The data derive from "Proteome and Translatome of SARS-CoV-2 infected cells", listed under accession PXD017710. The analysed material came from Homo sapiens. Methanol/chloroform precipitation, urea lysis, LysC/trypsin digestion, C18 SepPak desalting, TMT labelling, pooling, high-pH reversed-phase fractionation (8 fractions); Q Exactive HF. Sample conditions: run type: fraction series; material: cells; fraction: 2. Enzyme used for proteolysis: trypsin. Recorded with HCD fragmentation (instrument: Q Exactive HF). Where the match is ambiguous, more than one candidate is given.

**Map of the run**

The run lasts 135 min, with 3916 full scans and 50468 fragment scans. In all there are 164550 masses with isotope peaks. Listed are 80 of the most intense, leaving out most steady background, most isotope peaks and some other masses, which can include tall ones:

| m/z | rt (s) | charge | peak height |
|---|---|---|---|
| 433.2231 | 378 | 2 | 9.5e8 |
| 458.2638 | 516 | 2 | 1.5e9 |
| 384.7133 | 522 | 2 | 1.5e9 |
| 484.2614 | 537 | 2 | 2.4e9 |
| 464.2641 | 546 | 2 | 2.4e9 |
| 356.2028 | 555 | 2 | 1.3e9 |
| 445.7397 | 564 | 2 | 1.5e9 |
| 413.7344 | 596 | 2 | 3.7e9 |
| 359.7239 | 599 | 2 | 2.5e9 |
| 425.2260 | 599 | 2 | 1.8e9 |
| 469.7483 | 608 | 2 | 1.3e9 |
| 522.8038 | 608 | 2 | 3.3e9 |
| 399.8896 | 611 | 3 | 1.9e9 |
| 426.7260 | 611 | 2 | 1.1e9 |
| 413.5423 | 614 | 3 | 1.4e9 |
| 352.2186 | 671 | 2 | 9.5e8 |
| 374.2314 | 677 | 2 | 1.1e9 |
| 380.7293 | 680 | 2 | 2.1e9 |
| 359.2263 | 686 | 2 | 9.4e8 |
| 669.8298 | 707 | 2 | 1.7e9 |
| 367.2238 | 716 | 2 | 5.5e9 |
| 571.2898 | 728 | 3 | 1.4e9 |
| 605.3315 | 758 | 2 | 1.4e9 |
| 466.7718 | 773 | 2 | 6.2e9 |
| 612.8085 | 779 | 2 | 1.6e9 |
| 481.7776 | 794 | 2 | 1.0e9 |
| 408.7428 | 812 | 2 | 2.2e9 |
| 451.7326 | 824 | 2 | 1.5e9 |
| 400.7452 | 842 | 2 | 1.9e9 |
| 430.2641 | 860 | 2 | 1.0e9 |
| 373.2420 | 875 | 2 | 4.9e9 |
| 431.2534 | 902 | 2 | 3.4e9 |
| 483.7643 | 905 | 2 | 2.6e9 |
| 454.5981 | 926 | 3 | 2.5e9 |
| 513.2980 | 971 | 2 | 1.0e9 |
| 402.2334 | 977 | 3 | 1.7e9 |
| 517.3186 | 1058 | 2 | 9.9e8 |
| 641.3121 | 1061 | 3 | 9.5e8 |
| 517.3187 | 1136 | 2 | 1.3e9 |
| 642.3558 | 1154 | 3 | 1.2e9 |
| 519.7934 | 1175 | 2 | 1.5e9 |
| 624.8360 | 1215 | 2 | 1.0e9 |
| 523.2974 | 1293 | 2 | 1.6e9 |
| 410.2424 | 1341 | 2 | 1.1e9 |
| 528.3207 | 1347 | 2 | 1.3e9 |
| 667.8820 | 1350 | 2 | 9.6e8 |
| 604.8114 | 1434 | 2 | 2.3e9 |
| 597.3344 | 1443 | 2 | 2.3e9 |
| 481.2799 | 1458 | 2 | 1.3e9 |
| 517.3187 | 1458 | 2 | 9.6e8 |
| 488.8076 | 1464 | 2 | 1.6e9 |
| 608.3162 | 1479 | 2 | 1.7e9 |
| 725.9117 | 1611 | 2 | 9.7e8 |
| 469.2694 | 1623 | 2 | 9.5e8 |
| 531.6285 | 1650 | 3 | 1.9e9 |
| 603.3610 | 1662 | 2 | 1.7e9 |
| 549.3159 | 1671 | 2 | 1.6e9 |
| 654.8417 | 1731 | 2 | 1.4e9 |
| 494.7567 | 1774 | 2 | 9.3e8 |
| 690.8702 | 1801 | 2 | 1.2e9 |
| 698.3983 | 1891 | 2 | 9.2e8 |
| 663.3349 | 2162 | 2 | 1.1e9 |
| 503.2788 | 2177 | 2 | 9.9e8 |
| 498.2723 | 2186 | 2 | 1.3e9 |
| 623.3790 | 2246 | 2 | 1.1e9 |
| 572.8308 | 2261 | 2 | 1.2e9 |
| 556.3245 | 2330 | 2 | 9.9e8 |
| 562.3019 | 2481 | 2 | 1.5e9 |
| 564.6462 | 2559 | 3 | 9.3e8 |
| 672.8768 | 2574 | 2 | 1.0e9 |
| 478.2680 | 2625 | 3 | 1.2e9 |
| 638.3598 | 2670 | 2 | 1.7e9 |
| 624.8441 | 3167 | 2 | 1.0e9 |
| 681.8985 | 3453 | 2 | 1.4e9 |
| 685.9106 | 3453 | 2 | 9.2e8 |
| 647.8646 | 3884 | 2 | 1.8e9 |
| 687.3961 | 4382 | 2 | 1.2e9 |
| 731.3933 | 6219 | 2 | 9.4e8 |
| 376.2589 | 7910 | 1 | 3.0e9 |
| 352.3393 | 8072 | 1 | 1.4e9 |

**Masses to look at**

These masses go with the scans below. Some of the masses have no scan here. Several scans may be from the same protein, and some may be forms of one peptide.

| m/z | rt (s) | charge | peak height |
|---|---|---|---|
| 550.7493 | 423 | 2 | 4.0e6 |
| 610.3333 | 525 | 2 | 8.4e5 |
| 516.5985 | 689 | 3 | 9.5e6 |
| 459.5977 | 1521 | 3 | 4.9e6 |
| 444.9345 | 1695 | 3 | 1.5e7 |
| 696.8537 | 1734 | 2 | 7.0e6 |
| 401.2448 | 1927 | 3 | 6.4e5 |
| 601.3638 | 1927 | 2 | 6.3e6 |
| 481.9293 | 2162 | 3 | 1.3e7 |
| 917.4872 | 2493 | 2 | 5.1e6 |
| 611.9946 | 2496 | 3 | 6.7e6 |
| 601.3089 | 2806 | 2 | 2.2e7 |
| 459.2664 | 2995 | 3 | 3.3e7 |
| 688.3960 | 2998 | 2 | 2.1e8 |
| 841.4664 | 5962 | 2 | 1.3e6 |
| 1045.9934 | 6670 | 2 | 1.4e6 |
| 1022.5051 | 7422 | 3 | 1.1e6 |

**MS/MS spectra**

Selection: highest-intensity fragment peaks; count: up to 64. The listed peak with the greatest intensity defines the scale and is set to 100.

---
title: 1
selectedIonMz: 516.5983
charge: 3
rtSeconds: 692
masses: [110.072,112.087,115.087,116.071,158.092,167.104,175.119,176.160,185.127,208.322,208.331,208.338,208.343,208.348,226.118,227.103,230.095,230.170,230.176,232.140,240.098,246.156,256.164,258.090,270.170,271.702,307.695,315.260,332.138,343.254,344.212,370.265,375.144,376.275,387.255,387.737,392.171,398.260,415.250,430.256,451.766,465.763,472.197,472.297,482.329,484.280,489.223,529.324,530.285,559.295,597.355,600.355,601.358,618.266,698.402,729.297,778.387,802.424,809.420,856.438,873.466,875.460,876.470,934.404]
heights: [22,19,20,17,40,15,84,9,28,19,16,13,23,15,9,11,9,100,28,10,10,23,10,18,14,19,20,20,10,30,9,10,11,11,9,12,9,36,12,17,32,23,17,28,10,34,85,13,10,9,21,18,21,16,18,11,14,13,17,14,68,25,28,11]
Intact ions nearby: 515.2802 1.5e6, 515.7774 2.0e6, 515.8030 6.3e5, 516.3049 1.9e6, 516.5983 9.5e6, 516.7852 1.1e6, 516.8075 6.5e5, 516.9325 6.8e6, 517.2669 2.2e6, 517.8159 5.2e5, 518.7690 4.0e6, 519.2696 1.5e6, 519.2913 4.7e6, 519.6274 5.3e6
Interpreted peaks:
  175.12 y1
  232.14 y2
  392.17 y3
  489.22 y4
  618.27 y5
  934.40 y8
  343.25 b1
  307.70 b3²⁺
  465.76 b6²⁺
  530.29 b7²⁺
  158.09 y1-NH3
  375.14 y3-NH3
  472.20 y4-NH3
  729.30 y6-NH3
  482.33 b2-NH3
  597.36 b3-NH3
  698.40 b4-NH3
  315.26 a1
  112.09 imm(R-NH3)
  230.17 tag ion
Interpretation: (tmt)-IRDTSQEPC(cam)GR - almost certain, 99%
Protein: Ankyrin-3 (ANK3, Q12955)

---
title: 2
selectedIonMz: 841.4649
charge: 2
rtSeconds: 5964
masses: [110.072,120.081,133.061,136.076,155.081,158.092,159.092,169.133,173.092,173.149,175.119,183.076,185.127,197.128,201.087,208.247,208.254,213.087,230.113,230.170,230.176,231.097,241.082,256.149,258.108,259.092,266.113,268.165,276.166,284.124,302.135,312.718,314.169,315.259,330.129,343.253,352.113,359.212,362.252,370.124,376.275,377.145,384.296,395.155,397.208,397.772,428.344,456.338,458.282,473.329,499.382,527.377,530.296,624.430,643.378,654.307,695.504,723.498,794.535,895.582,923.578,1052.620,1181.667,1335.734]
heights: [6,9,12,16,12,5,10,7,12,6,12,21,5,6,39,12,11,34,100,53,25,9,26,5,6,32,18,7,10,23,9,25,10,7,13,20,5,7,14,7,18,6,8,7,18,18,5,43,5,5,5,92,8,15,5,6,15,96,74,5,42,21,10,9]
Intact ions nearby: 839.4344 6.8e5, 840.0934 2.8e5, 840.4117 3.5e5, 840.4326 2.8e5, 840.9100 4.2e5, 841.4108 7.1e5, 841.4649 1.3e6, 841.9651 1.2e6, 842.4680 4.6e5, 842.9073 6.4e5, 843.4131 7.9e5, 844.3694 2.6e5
Interpreted peaks:
  133.06 y1
  230.11 y2
  343.25 b1
  456.34 b2
  527.38 b3
  624.43 b4
  723.50 b5
  794.54 b6
  923.58 b7
  1052.62 b8
  1181.67 b9
  213.09 y2-NH3
  1335.73 b11-H2O
  315.26 a1
  428.34 a2
  499.38 a3
  695.50 a5
  895.58 a7
  155.08 int AT-H2O
  169.13 int PV-CO
  173.09 int AT
  183.08 int AE-H2O
  185.13 int IA
  197.13 int PV
  201.09 int AE
  231.10 int EE-CO
  241.08 int EE-H2O
  259.09 int EE
  268.17 int APV
  284.12 int EAT-H2O
  302.14 int EAT
  330.13 int AEE
  397.21 int PVAE
  230.17 tag ion
Interpretation: (tmt)-LIAPVAEEEATVPN - almost certain, 99%
Protein: L-lactate dehydrogenase B chain (LDHB, P07195)

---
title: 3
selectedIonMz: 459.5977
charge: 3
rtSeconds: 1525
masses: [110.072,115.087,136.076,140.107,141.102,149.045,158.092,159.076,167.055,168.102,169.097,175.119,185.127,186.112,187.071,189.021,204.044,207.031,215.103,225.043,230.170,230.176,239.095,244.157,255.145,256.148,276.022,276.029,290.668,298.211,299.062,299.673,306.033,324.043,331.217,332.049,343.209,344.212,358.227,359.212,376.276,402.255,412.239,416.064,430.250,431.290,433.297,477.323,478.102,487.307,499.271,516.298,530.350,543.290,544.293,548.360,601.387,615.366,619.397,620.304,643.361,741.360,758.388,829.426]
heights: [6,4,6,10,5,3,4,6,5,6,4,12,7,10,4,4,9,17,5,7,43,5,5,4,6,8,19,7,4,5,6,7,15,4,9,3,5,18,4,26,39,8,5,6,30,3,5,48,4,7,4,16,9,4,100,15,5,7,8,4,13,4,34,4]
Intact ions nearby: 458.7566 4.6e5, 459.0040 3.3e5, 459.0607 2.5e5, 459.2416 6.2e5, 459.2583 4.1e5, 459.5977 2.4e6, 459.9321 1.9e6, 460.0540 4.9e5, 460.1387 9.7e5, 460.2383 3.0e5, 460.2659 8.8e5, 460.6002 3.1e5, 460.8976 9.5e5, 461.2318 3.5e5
Interpreted peaks:
  376.28 y1
  477.32 y2
  548.36 y3
  619.40 y4
  359.21 b1
  430.25 b2
  544.29 b3
  643.36 b4
  758.39 b5
  829.43 b6
  530.35 y3-H2O
  601.39 y4-H2O
  412.24 b2-H2O
  741.36 b5-NH3
  331.22 a1
  402.26 a2
  516.30 a3
  615.37 a4
  159.08 int DA-CO
  187.07 int DA
  215.10 int VD
  230.17 tag ion
Interpretation: (tmt)-EANVDAATK(tmt) - almost certain, 99%
Protein: Ankyrin-3 (ANK3, Q12955)

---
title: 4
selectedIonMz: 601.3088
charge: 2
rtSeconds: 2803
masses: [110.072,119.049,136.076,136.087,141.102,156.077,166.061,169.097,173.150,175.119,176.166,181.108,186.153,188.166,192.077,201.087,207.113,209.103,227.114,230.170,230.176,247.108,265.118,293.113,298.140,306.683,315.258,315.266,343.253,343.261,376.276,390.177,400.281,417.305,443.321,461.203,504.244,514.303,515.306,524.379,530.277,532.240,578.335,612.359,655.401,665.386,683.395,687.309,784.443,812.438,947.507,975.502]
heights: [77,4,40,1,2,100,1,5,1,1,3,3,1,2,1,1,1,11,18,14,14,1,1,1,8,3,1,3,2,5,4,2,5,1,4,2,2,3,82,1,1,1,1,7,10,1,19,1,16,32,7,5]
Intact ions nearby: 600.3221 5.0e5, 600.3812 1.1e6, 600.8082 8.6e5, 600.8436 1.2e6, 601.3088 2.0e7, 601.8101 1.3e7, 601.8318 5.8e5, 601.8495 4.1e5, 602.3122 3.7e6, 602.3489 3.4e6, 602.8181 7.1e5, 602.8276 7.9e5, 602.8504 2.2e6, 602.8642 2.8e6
Interpreted peaks:
  156.08 y1
  227.11 y2
  390.18 y3
  687.31 y6
  343.25 b1
  400.28 b2
  515.31 b3
  612.36 b4
  683.40 b5
  812.44 b6
  975.50 b7
  209.10 y2-H2O
  665.39 b5-H2O
  315.26 a1
  655.40 a5
  784.44 a6
  947.51 a7
  141.10 int PA-CO
  169.10 int PA
  201.09 int AE
  265.12 int EY-CO
  293.11 int EY
  298.14 int PAE
  461.20 int PAEY
  532.24 int PAEYA
  110.07 imm(H)
  136.08 imm(Y)
  230.17 tag ion
Interpretation: (tmt)-LGDPAEYAH - almost certain, 99%
Protein: 3-hydroxyacyl-CoA dehydrogenase type-2 (HSD17B10, Q99714)

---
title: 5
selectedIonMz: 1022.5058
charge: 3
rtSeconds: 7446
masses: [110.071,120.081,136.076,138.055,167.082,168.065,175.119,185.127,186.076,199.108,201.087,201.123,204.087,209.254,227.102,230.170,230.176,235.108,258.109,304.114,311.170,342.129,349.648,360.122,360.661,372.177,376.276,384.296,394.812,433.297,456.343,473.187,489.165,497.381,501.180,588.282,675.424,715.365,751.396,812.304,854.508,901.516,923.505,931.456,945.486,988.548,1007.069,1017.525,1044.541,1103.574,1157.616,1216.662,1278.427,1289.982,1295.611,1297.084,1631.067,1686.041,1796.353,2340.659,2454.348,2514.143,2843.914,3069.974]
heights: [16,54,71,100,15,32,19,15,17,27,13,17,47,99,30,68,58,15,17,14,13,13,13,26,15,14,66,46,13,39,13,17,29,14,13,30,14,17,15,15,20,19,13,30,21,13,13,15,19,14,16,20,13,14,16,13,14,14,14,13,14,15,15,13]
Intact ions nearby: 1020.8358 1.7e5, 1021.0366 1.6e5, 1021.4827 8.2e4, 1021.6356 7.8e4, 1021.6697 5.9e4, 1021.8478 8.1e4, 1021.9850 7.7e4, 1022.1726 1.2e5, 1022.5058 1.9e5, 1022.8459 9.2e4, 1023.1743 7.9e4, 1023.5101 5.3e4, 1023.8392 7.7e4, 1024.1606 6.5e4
Interpreted peaks:
  376.28 y1
  433.30 y2
  675.42 y4
  901.52 y6
  988.55 y7
  1103.57 y8
  1216.66 y9
  588.28 b3
  931.46 b6
  1044.54 b7
  1157.62 b8
  230.17 tag ion
Interpretation: (tmt)-NEDLTELLNGM(ox)DEELDSPEELGK(tmt) as its M+1 isotope - almost certain, 98%
Protein: Ankyrin-3 (ANK3, Q12955)

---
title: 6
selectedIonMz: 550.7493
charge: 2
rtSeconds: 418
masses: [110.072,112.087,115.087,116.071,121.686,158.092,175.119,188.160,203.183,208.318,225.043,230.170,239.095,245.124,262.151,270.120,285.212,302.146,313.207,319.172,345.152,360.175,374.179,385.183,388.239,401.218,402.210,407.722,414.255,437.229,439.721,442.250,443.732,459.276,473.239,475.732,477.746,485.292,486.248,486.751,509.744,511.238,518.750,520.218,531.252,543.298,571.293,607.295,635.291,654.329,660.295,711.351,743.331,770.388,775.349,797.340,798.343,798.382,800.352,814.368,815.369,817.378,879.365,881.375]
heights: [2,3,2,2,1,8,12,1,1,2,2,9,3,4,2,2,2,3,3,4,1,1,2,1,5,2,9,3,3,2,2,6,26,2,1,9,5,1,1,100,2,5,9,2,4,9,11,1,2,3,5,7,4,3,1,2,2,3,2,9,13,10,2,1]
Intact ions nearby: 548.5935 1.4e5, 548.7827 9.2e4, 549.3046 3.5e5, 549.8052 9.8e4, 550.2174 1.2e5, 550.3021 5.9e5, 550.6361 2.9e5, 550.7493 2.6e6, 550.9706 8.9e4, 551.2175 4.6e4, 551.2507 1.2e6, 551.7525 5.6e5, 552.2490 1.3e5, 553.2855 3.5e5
Interpreted peaks:
  175.12 y1
  262.15 y2
  319.17 y3
  635.29 b3
  158.09 y1-NH3
  245.12 y2-NH3
  302.15 y3-NH3
  402.21 y4-CH4SO
  531.25 y5-CH4SO
  660.30 y6-CH4SO
  442.25 b2-CH4SO
  571.29 b3-CH4SO
  775.35 b5-CH4SO
  607.30 a3
  518.75 prec-CH4SO²⁺
  112.09 imm(R-NH3)
  230.17 tag ion
Interpretation: (tmt)-M(ox)EEM(ox)GSR - highly likely, 90%
Protein: Apolipoprotein E (APOE, P02649)

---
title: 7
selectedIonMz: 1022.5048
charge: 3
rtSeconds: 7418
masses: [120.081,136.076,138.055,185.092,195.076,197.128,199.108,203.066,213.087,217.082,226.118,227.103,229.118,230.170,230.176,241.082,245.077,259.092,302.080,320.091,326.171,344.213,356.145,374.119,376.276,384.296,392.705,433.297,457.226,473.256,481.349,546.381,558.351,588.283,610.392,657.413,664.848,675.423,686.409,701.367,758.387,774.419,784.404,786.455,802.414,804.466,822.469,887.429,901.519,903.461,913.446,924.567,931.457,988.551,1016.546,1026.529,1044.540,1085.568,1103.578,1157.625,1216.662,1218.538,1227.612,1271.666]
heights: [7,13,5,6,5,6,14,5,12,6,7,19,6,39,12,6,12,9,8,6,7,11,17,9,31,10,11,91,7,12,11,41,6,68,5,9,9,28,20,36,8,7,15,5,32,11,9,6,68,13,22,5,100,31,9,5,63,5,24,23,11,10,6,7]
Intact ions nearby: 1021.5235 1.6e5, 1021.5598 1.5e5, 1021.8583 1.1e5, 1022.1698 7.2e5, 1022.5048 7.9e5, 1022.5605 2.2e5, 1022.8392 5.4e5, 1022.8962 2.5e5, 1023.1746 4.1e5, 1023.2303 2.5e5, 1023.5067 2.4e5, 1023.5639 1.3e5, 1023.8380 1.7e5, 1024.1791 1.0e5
Interpreted peaks:
  376.28 y1
  433.30 y2
  546.38 y3
  675.42 y4
  804.47 y5
  901.52 y6
  988.55 y7
  1103.58 y8
  1216.66 y9
  344.21 b1
  473.26 b2
  588.28 b3
  701.37 b4
  802.41 b5
  931.46 b6
  1044.54 b7
  1157.63 b8
  1271.67 b9
  657.41 y4-H2O
  786.46 y5-H2O
  1085.57 y8-H2O
  664.85 y10-NH3²⁺
  784.40 b5-H2O
  913.45 b6-H2O
  1026.53 b7-H2O
  774.42 a5
  903.46 a6
  1016.55 a7
  185.09 int SP
  199.11 int PE-CO
  203.07 int DS
  217.08 int ED-CO
  227.10 int PE
  229.12 int DL
  241.08 int EE-H2O
  245.08 int ED
  259.09 int EE
  320.09 int GM(ox)D
  356.15 int PEE
  374.12 int DEE
  230.17 tag ion
Interpretation: (tmt)-NEDLTELLNGM(ox)DEELDSPEELGK(tmt) as its M+1 isotope - almost certain, 99%
Protein: Ankyrin-3 (ANK3, Q12955)

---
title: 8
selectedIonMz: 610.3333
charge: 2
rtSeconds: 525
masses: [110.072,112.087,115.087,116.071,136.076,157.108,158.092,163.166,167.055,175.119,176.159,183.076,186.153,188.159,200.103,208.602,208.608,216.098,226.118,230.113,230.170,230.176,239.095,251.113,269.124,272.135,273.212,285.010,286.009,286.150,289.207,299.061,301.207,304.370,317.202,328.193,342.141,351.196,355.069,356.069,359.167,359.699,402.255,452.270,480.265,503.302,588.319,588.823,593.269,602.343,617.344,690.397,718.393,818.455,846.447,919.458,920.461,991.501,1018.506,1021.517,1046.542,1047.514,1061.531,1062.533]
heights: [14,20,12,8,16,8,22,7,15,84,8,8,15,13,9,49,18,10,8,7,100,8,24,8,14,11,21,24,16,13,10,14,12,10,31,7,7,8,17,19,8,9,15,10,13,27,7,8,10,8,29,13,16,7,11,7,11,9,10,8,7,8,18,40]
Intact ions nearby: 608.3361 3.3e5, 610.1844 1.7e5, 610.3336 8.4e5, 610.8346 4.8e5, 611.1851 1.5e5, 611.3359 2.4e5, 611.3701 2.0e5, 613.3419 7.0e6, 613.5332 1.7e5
Interpreted peaks:
  175.12 y1
  919.46 y8
  301.21 b1
  402.26 b2
  503.30 b3
  617.34 b4
  718.39 b5
  846.45 b6
  157.11 y1-H2O
  158.09 y1-NH3
  286.15 y2-NH3
  273.21 a1
  690.40 a5
  818.46 a6
  112.09 imm(R-NH3)
  230.17 tag ion
Interpretation: (tmt)-ATTNTQAQR - almost certain, 99%
Protein: Serine protease FAM111A (FAM111A, Q96PZ2)

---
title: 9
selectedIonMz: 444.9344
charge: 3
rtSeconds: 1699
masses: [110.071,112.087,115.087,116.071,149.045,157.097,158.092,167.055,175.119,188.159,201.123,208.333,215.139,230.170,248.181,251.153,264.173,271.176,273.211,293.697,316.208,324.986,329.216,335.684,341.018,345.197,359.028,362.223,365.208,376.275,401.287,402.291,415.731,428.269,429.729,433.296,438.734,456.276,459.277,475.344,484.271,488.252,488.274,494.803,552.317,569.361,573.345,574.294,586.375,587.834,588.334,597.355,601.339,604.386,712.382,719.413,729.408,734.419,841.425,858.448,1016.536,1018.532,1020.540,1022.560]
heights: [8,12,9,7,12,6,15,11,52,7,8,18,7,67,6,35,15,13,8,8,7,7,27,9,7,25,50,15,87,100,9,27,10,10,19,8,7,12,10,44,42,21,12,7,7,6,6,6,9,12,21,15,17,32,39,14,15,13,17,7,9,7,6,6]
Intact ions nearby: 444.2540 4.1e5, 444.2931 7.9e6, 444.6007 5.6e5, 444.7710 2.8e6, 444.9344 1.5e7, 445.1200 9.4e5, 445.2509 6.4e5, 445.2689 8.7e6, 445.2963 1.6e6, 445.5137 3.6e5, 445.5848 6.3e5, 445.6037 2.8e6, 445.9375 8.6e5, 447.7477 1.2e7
Interpreted peaks:
  376.28 y1
  475.34 y2
  604.39 y3
  719.41 y4
  494.80 y6²⁺
  345.20 b1
  251.15 b2²⁺
  729.41 b4
  365.21 b4²⁺
  858.45 b5
  429.73 b5²⁺
  586.38 y3-H2O
  484.27 b2-NH3
  597.36 b3-NH3
  712.38 b4-NH3
  841.43 b5-NH3
  112.09 imm(R-NH3)
  230.17 tag ion
Interpretation: (tmt)-DRLDEVK(tmt) - almost certain, 99%
Protein: Apolipoprotein E (APOE, P02649)

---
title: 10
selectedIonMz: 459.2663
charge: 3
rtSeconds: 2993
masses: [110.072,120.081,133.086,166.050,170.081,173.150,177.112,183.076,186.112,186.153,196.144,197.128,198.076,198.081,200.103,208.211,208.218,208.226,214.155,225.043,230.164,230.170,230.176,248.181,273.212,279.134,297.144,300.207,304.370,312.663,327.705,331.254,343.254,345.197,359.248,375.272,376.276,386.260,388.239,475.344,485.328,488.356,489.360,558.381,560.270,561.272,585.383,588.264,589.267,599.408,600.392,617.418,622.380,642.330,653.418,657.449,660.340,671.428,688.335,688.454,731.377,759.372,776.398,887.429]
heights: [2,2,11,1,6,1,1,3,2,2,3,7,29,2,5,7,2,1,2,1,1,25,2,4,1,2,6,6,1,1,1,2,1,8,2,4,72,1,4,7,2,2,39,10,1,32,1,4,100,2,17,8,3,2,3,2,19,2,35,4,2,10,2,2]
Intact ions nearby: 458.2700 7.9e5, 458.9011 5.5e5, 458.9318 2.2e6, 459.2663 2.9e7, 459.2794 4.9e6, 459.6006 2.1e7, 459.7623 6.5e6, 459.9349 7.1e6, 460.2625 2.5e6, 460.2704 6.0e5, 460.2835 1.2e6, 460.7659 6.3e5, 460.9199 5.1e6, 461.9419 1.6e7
Interpreted peaks:
  376.28 y1
  489.36 y2
  617.42 y3
  688.45 y4
  345.20 b1
  589.27 b3
  688.34 b4
  759.37 b5
  887.43 b6
  359.25 y1-NH3
  599.41 y3-H2O
  600.39 y3-NH3
  671.43 y4-NH3
  561.27 a3
  660.34 a4
  731.38 a5
  200.10 int AQ
  230.17 tag ion
Interpretation: (tmt)-DDEVAQLK(tmt) - almost certain, 99%
Protein: L-lactate dehydrogenase B chain (LDHB, P07195)

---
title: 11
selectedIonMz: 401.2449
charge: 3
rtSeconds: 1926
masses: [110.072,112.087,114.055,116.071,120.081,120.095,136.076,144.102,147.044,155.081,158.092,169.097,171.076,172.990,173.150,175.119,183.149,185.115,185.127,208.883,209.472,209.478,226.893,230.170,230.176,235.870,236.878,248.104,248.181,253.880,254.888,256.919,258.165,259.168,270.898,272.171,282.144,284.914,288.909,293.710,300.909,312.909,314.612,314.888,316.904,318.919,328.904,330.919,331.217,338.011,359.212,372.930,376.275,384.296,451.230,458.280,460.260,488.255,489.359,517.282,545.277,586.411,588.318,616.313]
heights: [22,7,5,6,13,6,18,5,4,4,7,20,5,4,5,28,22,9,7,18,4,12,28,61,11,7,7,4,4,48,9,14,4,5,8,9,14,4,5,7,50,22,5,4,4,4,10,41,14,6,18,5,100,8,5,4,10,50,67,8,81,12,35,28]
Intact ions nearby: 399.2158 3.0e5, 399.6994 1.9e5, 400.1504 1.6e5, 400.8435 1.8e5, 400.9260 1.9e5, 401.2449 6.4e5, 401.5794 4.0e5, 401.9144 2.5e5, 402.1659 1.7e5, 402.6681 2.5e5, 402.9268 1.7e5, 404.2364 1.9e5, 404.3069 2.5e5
Interpreted peaks:
  376.28 y1
  489.36 y2
  586.41 y3
  293.71 y3²⁺
  359.21 b1
  488.26 b2
  545.28 b3
  616.31 b4
  331.22 a1
  460.26 a2
  517.28 a3
  588.32 a4
  230.17 tag ion
Interpretation: (tmt)-EEGAPLK(tmt) - almost certain, 98%
Protein: Polyhomeotic-like protein 2 (PHC2, Q8IXK0)

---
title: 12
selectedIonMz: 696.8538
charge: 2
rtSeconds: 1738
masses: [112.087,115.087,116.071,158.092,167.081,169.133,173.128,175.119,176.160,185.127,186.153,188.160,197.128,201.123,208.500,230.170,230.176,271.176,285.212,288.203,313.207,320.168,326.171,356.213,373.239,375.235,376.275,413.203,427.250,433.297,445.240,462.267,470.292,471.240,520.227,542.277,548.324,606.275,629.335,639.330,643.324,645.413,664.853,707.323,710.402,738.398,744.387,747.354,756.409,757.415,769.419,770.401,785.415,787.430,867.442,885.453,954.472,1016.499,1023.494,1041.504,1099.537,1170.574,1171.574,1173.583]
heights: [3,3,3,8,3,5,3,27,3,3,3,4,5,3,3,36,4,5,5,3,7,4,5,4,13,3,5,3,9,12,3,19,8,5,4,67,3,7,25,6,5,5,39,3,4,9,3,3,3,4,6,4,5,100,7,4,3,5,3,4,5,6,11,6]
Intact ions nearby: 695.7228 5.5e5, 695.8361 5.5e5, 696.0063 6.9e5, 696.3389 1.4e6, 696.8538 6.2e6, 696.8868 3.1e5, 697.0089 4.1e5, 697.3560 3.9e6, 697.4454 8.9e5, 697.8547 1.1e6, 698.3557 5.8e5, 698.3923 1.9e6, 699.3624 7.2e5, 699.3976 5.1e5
Interpreted peaks:
  175.12 y1
  288.20 y2
  375.24 y3
  462.27 y4
  787.43 y7
  1016.50 y9
  606.28 b3
  158.09 y1-NH3
  271.18 y2-NH3
  445.24 y4-NH3
  769.42 y7-H2O
  770.40 y7-NH3
  427.25 b2-CH4SO
  542.28 b3-CH4SO
  639.33 b4-CH4SO
  738.40 b5-CH4SO
  867.44 b6-CH4SO
  954.47 b7-CH4SO
  1041.50 b8-CH4SO
  664.85 prec-CH4SO²⁺
  326.17 int PVE
  413.20 int PVES
  112.09 imm(R-NH3)
  230.17 tag ion
Interpretation: (tmt)-M(ox)NDPVESSLR - almost certain, 99%
Protein: Ankyrin-3 (ANK3, Q12955)

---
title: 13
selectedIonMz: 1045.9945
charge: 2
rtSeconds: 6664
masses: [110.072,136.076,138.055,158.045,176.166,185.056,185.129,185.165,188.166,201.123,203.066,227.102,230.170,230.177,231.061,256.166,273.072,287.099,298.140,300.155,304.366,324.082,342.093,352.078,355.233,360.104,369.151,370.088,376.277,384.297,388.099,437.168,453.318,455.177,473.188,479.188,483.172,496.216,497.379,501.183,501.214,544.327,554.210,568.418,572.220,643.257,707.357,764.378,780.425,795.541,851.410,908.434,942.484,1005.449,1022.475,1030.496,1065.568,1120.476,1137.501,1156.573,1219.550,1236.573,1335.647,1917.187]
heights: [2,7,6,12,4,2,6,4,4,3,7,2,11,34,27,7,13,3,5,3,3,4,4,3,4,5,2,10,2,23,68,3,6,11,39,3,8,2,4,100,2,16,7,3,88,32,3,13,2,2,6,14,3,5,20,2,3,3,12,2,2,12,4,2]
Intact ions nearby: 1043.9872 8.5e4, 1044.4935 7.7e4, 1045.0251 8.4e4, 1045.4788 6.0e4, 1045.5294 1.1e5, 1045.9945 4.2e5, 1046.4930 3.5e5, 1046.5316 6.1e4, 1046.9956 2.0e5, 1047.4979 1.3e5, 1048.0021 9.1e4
Interpreted peaks: none made
Interpretation: none found

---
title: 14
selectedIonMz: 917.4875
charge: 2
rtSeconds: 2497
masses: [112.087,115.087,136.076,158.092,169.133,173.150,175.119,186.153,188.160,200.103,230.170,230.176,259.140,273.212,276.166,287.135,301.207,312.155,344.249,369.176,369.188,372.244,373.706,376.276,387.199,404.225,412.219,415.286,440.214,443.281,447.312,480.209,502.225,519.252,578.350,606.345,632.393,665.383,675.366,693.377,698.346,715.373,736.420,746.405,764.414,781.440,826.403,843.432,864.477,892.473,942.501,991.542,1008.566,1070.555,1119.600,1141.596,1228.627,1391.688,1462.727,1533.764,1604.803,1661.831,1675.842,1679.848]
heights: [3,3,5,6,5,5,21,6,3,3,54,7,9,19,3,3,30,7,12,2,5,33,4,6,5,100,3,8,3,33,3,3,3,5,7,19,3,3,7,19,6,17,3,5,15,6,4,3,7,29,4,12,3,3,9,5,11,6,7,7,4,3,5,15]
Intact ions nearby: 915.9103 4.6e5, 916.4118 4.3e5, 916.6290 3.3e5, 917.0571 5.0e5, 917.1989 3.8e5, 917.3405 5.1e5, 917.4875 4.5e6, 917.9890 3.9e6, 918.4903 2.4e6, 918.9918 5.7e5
Interpreted peaks:
  175.12 y1
  276.17 y2
  404.23 y4
  519.25 y5
  715.37 y7
  843.43 y8
  942.50 y9
  1070.56 y10
  1141.60 y11
  1228.63 y12
  1391.69 y13
  1462.73 y14
  1533.76 y15
  301.21 b1
  372.24 b2
  443.28 b3
  606.35 b4
  693.38 b5
  764.41 b6
  892.47 b7
  991.54 b8
  1119.60 b9
  158.09 y1-NH3
  259.14 y2-NH3
  387.20 y4-NH3
  502.23 y5-NH3
  698.35 y7-NH3
  826.40 y8-NH3
  675.37 b5-H2O
  746.41 b6-H2O
  273.21 a1
  344.25 a2
  415.29 a3
  578.35 a4
  665.38 a5
  736.42 a6
  864.48 a7
  200.10 int AQ
  287.14 int SAQ
  312.16 int PVD
  369.18 int PVDG
  440.21 int QPVD
  112.09 imm(R-NH3)
  136.08 imm(Y)
  230.17 tag ion
Interpretation: (tmt)-AAAYSAQVQPVDGATR - almost certain, 99%
Protein: UPF0488 protein C8orf33 (C8orf33, Q9H7E9)

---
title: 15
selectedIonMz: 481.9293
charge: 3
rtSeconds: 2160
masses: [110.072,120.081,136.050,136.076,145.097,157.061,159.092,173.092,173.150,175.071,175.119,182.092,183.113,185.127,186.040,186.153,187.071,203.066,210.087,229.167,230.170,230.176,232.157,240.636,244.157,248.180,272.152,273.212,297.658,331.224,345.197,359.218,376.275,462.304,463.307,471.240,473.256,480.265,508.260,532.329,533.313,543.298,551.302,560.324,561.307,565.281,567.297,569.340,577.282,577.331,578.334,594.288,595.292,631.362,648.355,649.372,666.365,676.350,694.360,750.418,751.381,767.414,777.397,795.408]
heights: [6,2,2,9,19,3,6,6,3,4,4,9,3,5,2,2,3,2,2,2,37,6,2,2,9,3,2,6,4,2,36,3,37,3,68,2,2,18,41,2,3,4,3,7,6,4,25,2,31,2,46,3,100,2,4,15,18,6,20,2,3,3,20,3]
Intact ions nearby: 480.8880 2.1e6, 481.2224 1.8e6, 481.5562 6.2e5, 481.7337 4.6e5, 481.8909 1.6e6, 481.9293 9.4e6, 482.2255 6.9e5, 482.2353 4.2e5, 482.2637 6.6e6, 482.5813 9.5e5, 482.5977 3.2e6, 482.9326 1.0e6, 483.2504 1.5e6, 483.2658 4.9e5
Interpreted peaks:
  376.28 y1
  463.31 y2
  232.16 y2²⁺
  578.33 y3
  649.37 y4
  750.42 y5
  345.20 b1
  508.26 b2
  595.29 b3
  694.36 b4
  795.41 b5
  560.32 y3-H2O
  561.31 y3-NH3
  631.36 y4-H2O
  577.28 b3-H2O
  676.35 b4-H2O
  777.40 b5-H2O
  480.27 a2
  567.30 a3
  666.37 a4
  767.41 a5
  145.10 int TA-CO
  173.09 int TA
  175.07 int N(deam)S-CO
  187.07 int AN(deam)
  203.07 int N(deam)S
  136.08 imm(Y)
  230.17 tag ion
Interpretation: (tmt)-DYSVTAN(deam)SK(tmt) - almost certain, 99%
Protein: L-lactate dehydrogenase B chain (LDHB, P07195)

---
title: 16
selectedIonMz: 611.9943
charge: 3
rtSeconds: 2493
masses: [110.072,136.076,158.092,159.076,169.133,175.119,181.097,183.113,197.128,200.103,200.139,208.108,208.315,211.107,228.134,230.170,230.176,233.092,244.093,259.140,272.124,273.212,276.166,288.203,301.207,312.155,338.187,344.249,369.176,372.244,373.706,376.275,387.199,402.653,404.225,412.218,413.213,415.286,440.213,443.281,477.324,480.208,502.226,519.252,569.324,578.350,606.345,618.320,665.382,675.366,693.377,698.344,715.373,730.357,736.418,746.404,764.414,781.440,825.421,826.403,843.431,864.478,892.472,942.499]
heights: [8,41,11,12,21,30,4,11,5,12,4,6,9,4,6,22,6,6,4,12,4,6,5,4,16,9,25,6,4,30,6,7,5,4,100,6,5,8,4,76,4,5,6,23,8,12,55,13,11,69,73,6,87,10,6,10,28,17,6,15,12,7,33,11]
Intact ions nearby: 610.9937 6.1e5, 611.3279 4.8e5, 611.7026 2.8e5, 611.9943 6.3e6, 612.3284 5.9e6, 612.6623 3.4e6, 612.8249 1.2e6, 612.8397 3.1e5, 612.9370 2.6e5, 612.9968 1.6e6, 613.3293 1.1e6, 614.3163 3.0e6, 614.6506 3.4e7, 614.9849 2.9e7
The same neutral mass as scan 14, in a different charge state and at about the same time. Shared peaks include that scan's b7, y1, y2, y4, y5, y7, y8 and y9.
Interpreted peaks:
  175.12 y1
  276.17 y2
  404.23 y4
  519.25 y5
  618.32 y6
  715.37 y7
  843.43 y8
  942.50 y9
  301.21 b1
  372.24 b2
  443.28 b3
  606.35 b4
  693.38 b5
  764.41 b6
  892.47 b7
  158.09 y1-NH3
  259.14 y2-NH3
  387.20 y4-NH3
  502.23 y5-NH3
  698.34 y7-NH3
  825.42 y8-H2O
  826.40 y8-NH3
  413.21 y8-H2O²⁺
  675.37 b5-H2O
  746.40 b6-H2O
  273.21 a1
  344.25 a2
  415.29 a3
  578.35 a4
  665.38 a5
  736.42 a6
  864.48 a7
  159.08 int SA
  169.13 int PV-CO
  197.13 int PV
  200.10 int AQ
  200.14 int QV-CO
  228.13 int QV
  244.09 int DGA
  272.12 int VDG
  312.16 int PVD
  369.18 int PVDG
  440.21 int QPVD
  136.08 imm(Y)
  230.17 tag ion
Interpretation: (tmt)-AAAYSAQVQPVDGATR - almost certain, 99%
Protein: UPF0488 protein C8orf33 (C8orf33, Q9H7E9)

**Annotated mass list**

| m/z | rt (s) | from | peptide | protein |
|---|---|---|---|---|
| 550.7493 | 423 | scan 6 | (tmt)-M(ox)EEM(ox)GSR | APOE |
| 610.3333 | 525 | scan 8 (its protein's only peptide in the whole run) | (tmt)-ATTNTQAQR | FAM111A (rests on one peptide) |
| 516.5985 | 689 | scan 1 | (tmt)-IRDTSQEPC(cam)GR | ANK3 |
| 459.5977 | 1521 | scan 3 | (tmt)-EANVDAATK(tmt) | ANK3 |
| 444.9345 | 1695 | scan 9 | (tmt)-DRLDEVK(tmt) | APOE |
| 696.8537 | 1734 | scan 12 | (tmt)-M(ox)NDPVESSLR | ANK3 |
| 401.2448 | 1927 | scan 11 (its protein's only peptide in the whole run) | (tmt)-EEGAPLK(tmt) | PHC2 (rests on one peptide) |
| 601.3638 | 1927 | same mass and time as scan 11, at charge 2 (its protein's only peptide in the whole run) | (tmt)-EEGAPLK(tmt) | PHC2 (rests on one peptide) |
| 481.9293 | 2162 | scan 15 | (tmt)-DYSVTAN(deam)SK(tmt) | LDHB |
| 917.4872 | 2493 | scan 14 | (tmt)-AAAYSAQVQPVDGATR | C8orf33 |
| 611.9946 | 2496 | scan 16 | (tmt)-AAAYSAQVQPVDGATR | C8orf33 |
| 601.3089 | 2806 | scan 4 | (tmt)-LGDPAEYAH | HSD17B10 |
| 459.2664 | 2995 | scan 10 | (tmt)-DDEVAQLK(tmt) | LDHB |
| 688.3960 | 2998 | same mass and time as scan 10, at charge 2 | (tmt)-DDEVAQLK(tmt) | LDHB |
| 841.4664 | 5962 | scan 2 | (tmt)-LIAPVAEEEATVPN | LDHB |
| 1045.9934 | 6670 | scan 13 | unknown | - |
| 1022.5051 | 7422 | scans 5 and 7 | (tmt)-NEDLTELLNGM(ox)DEELDSPEELGK(tmt) as its M+1 isotope | ANK3 |

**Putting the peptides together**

- Scans 1, 3, 5, 7 and 12: 4 peptides of Ankyrin-3 (ANK3, Q12955). These scans cover residues 97-105, 1097-1119, 1320-1329 and 1401-1411 of its 4377 residues.
- Scans 2, 10 and 15: 3 peptides of L-lactate dehydrogenase B chain (LDHB, P07195). These scans cover residues 8-21, 83-91 and 311-318 of its 334 residues.
- Scans 6 and 9: 2 peptides of Apolipoprotein E (APOE, P02649). These scans cover residues 236-242 and 245-251 of its 317 residues.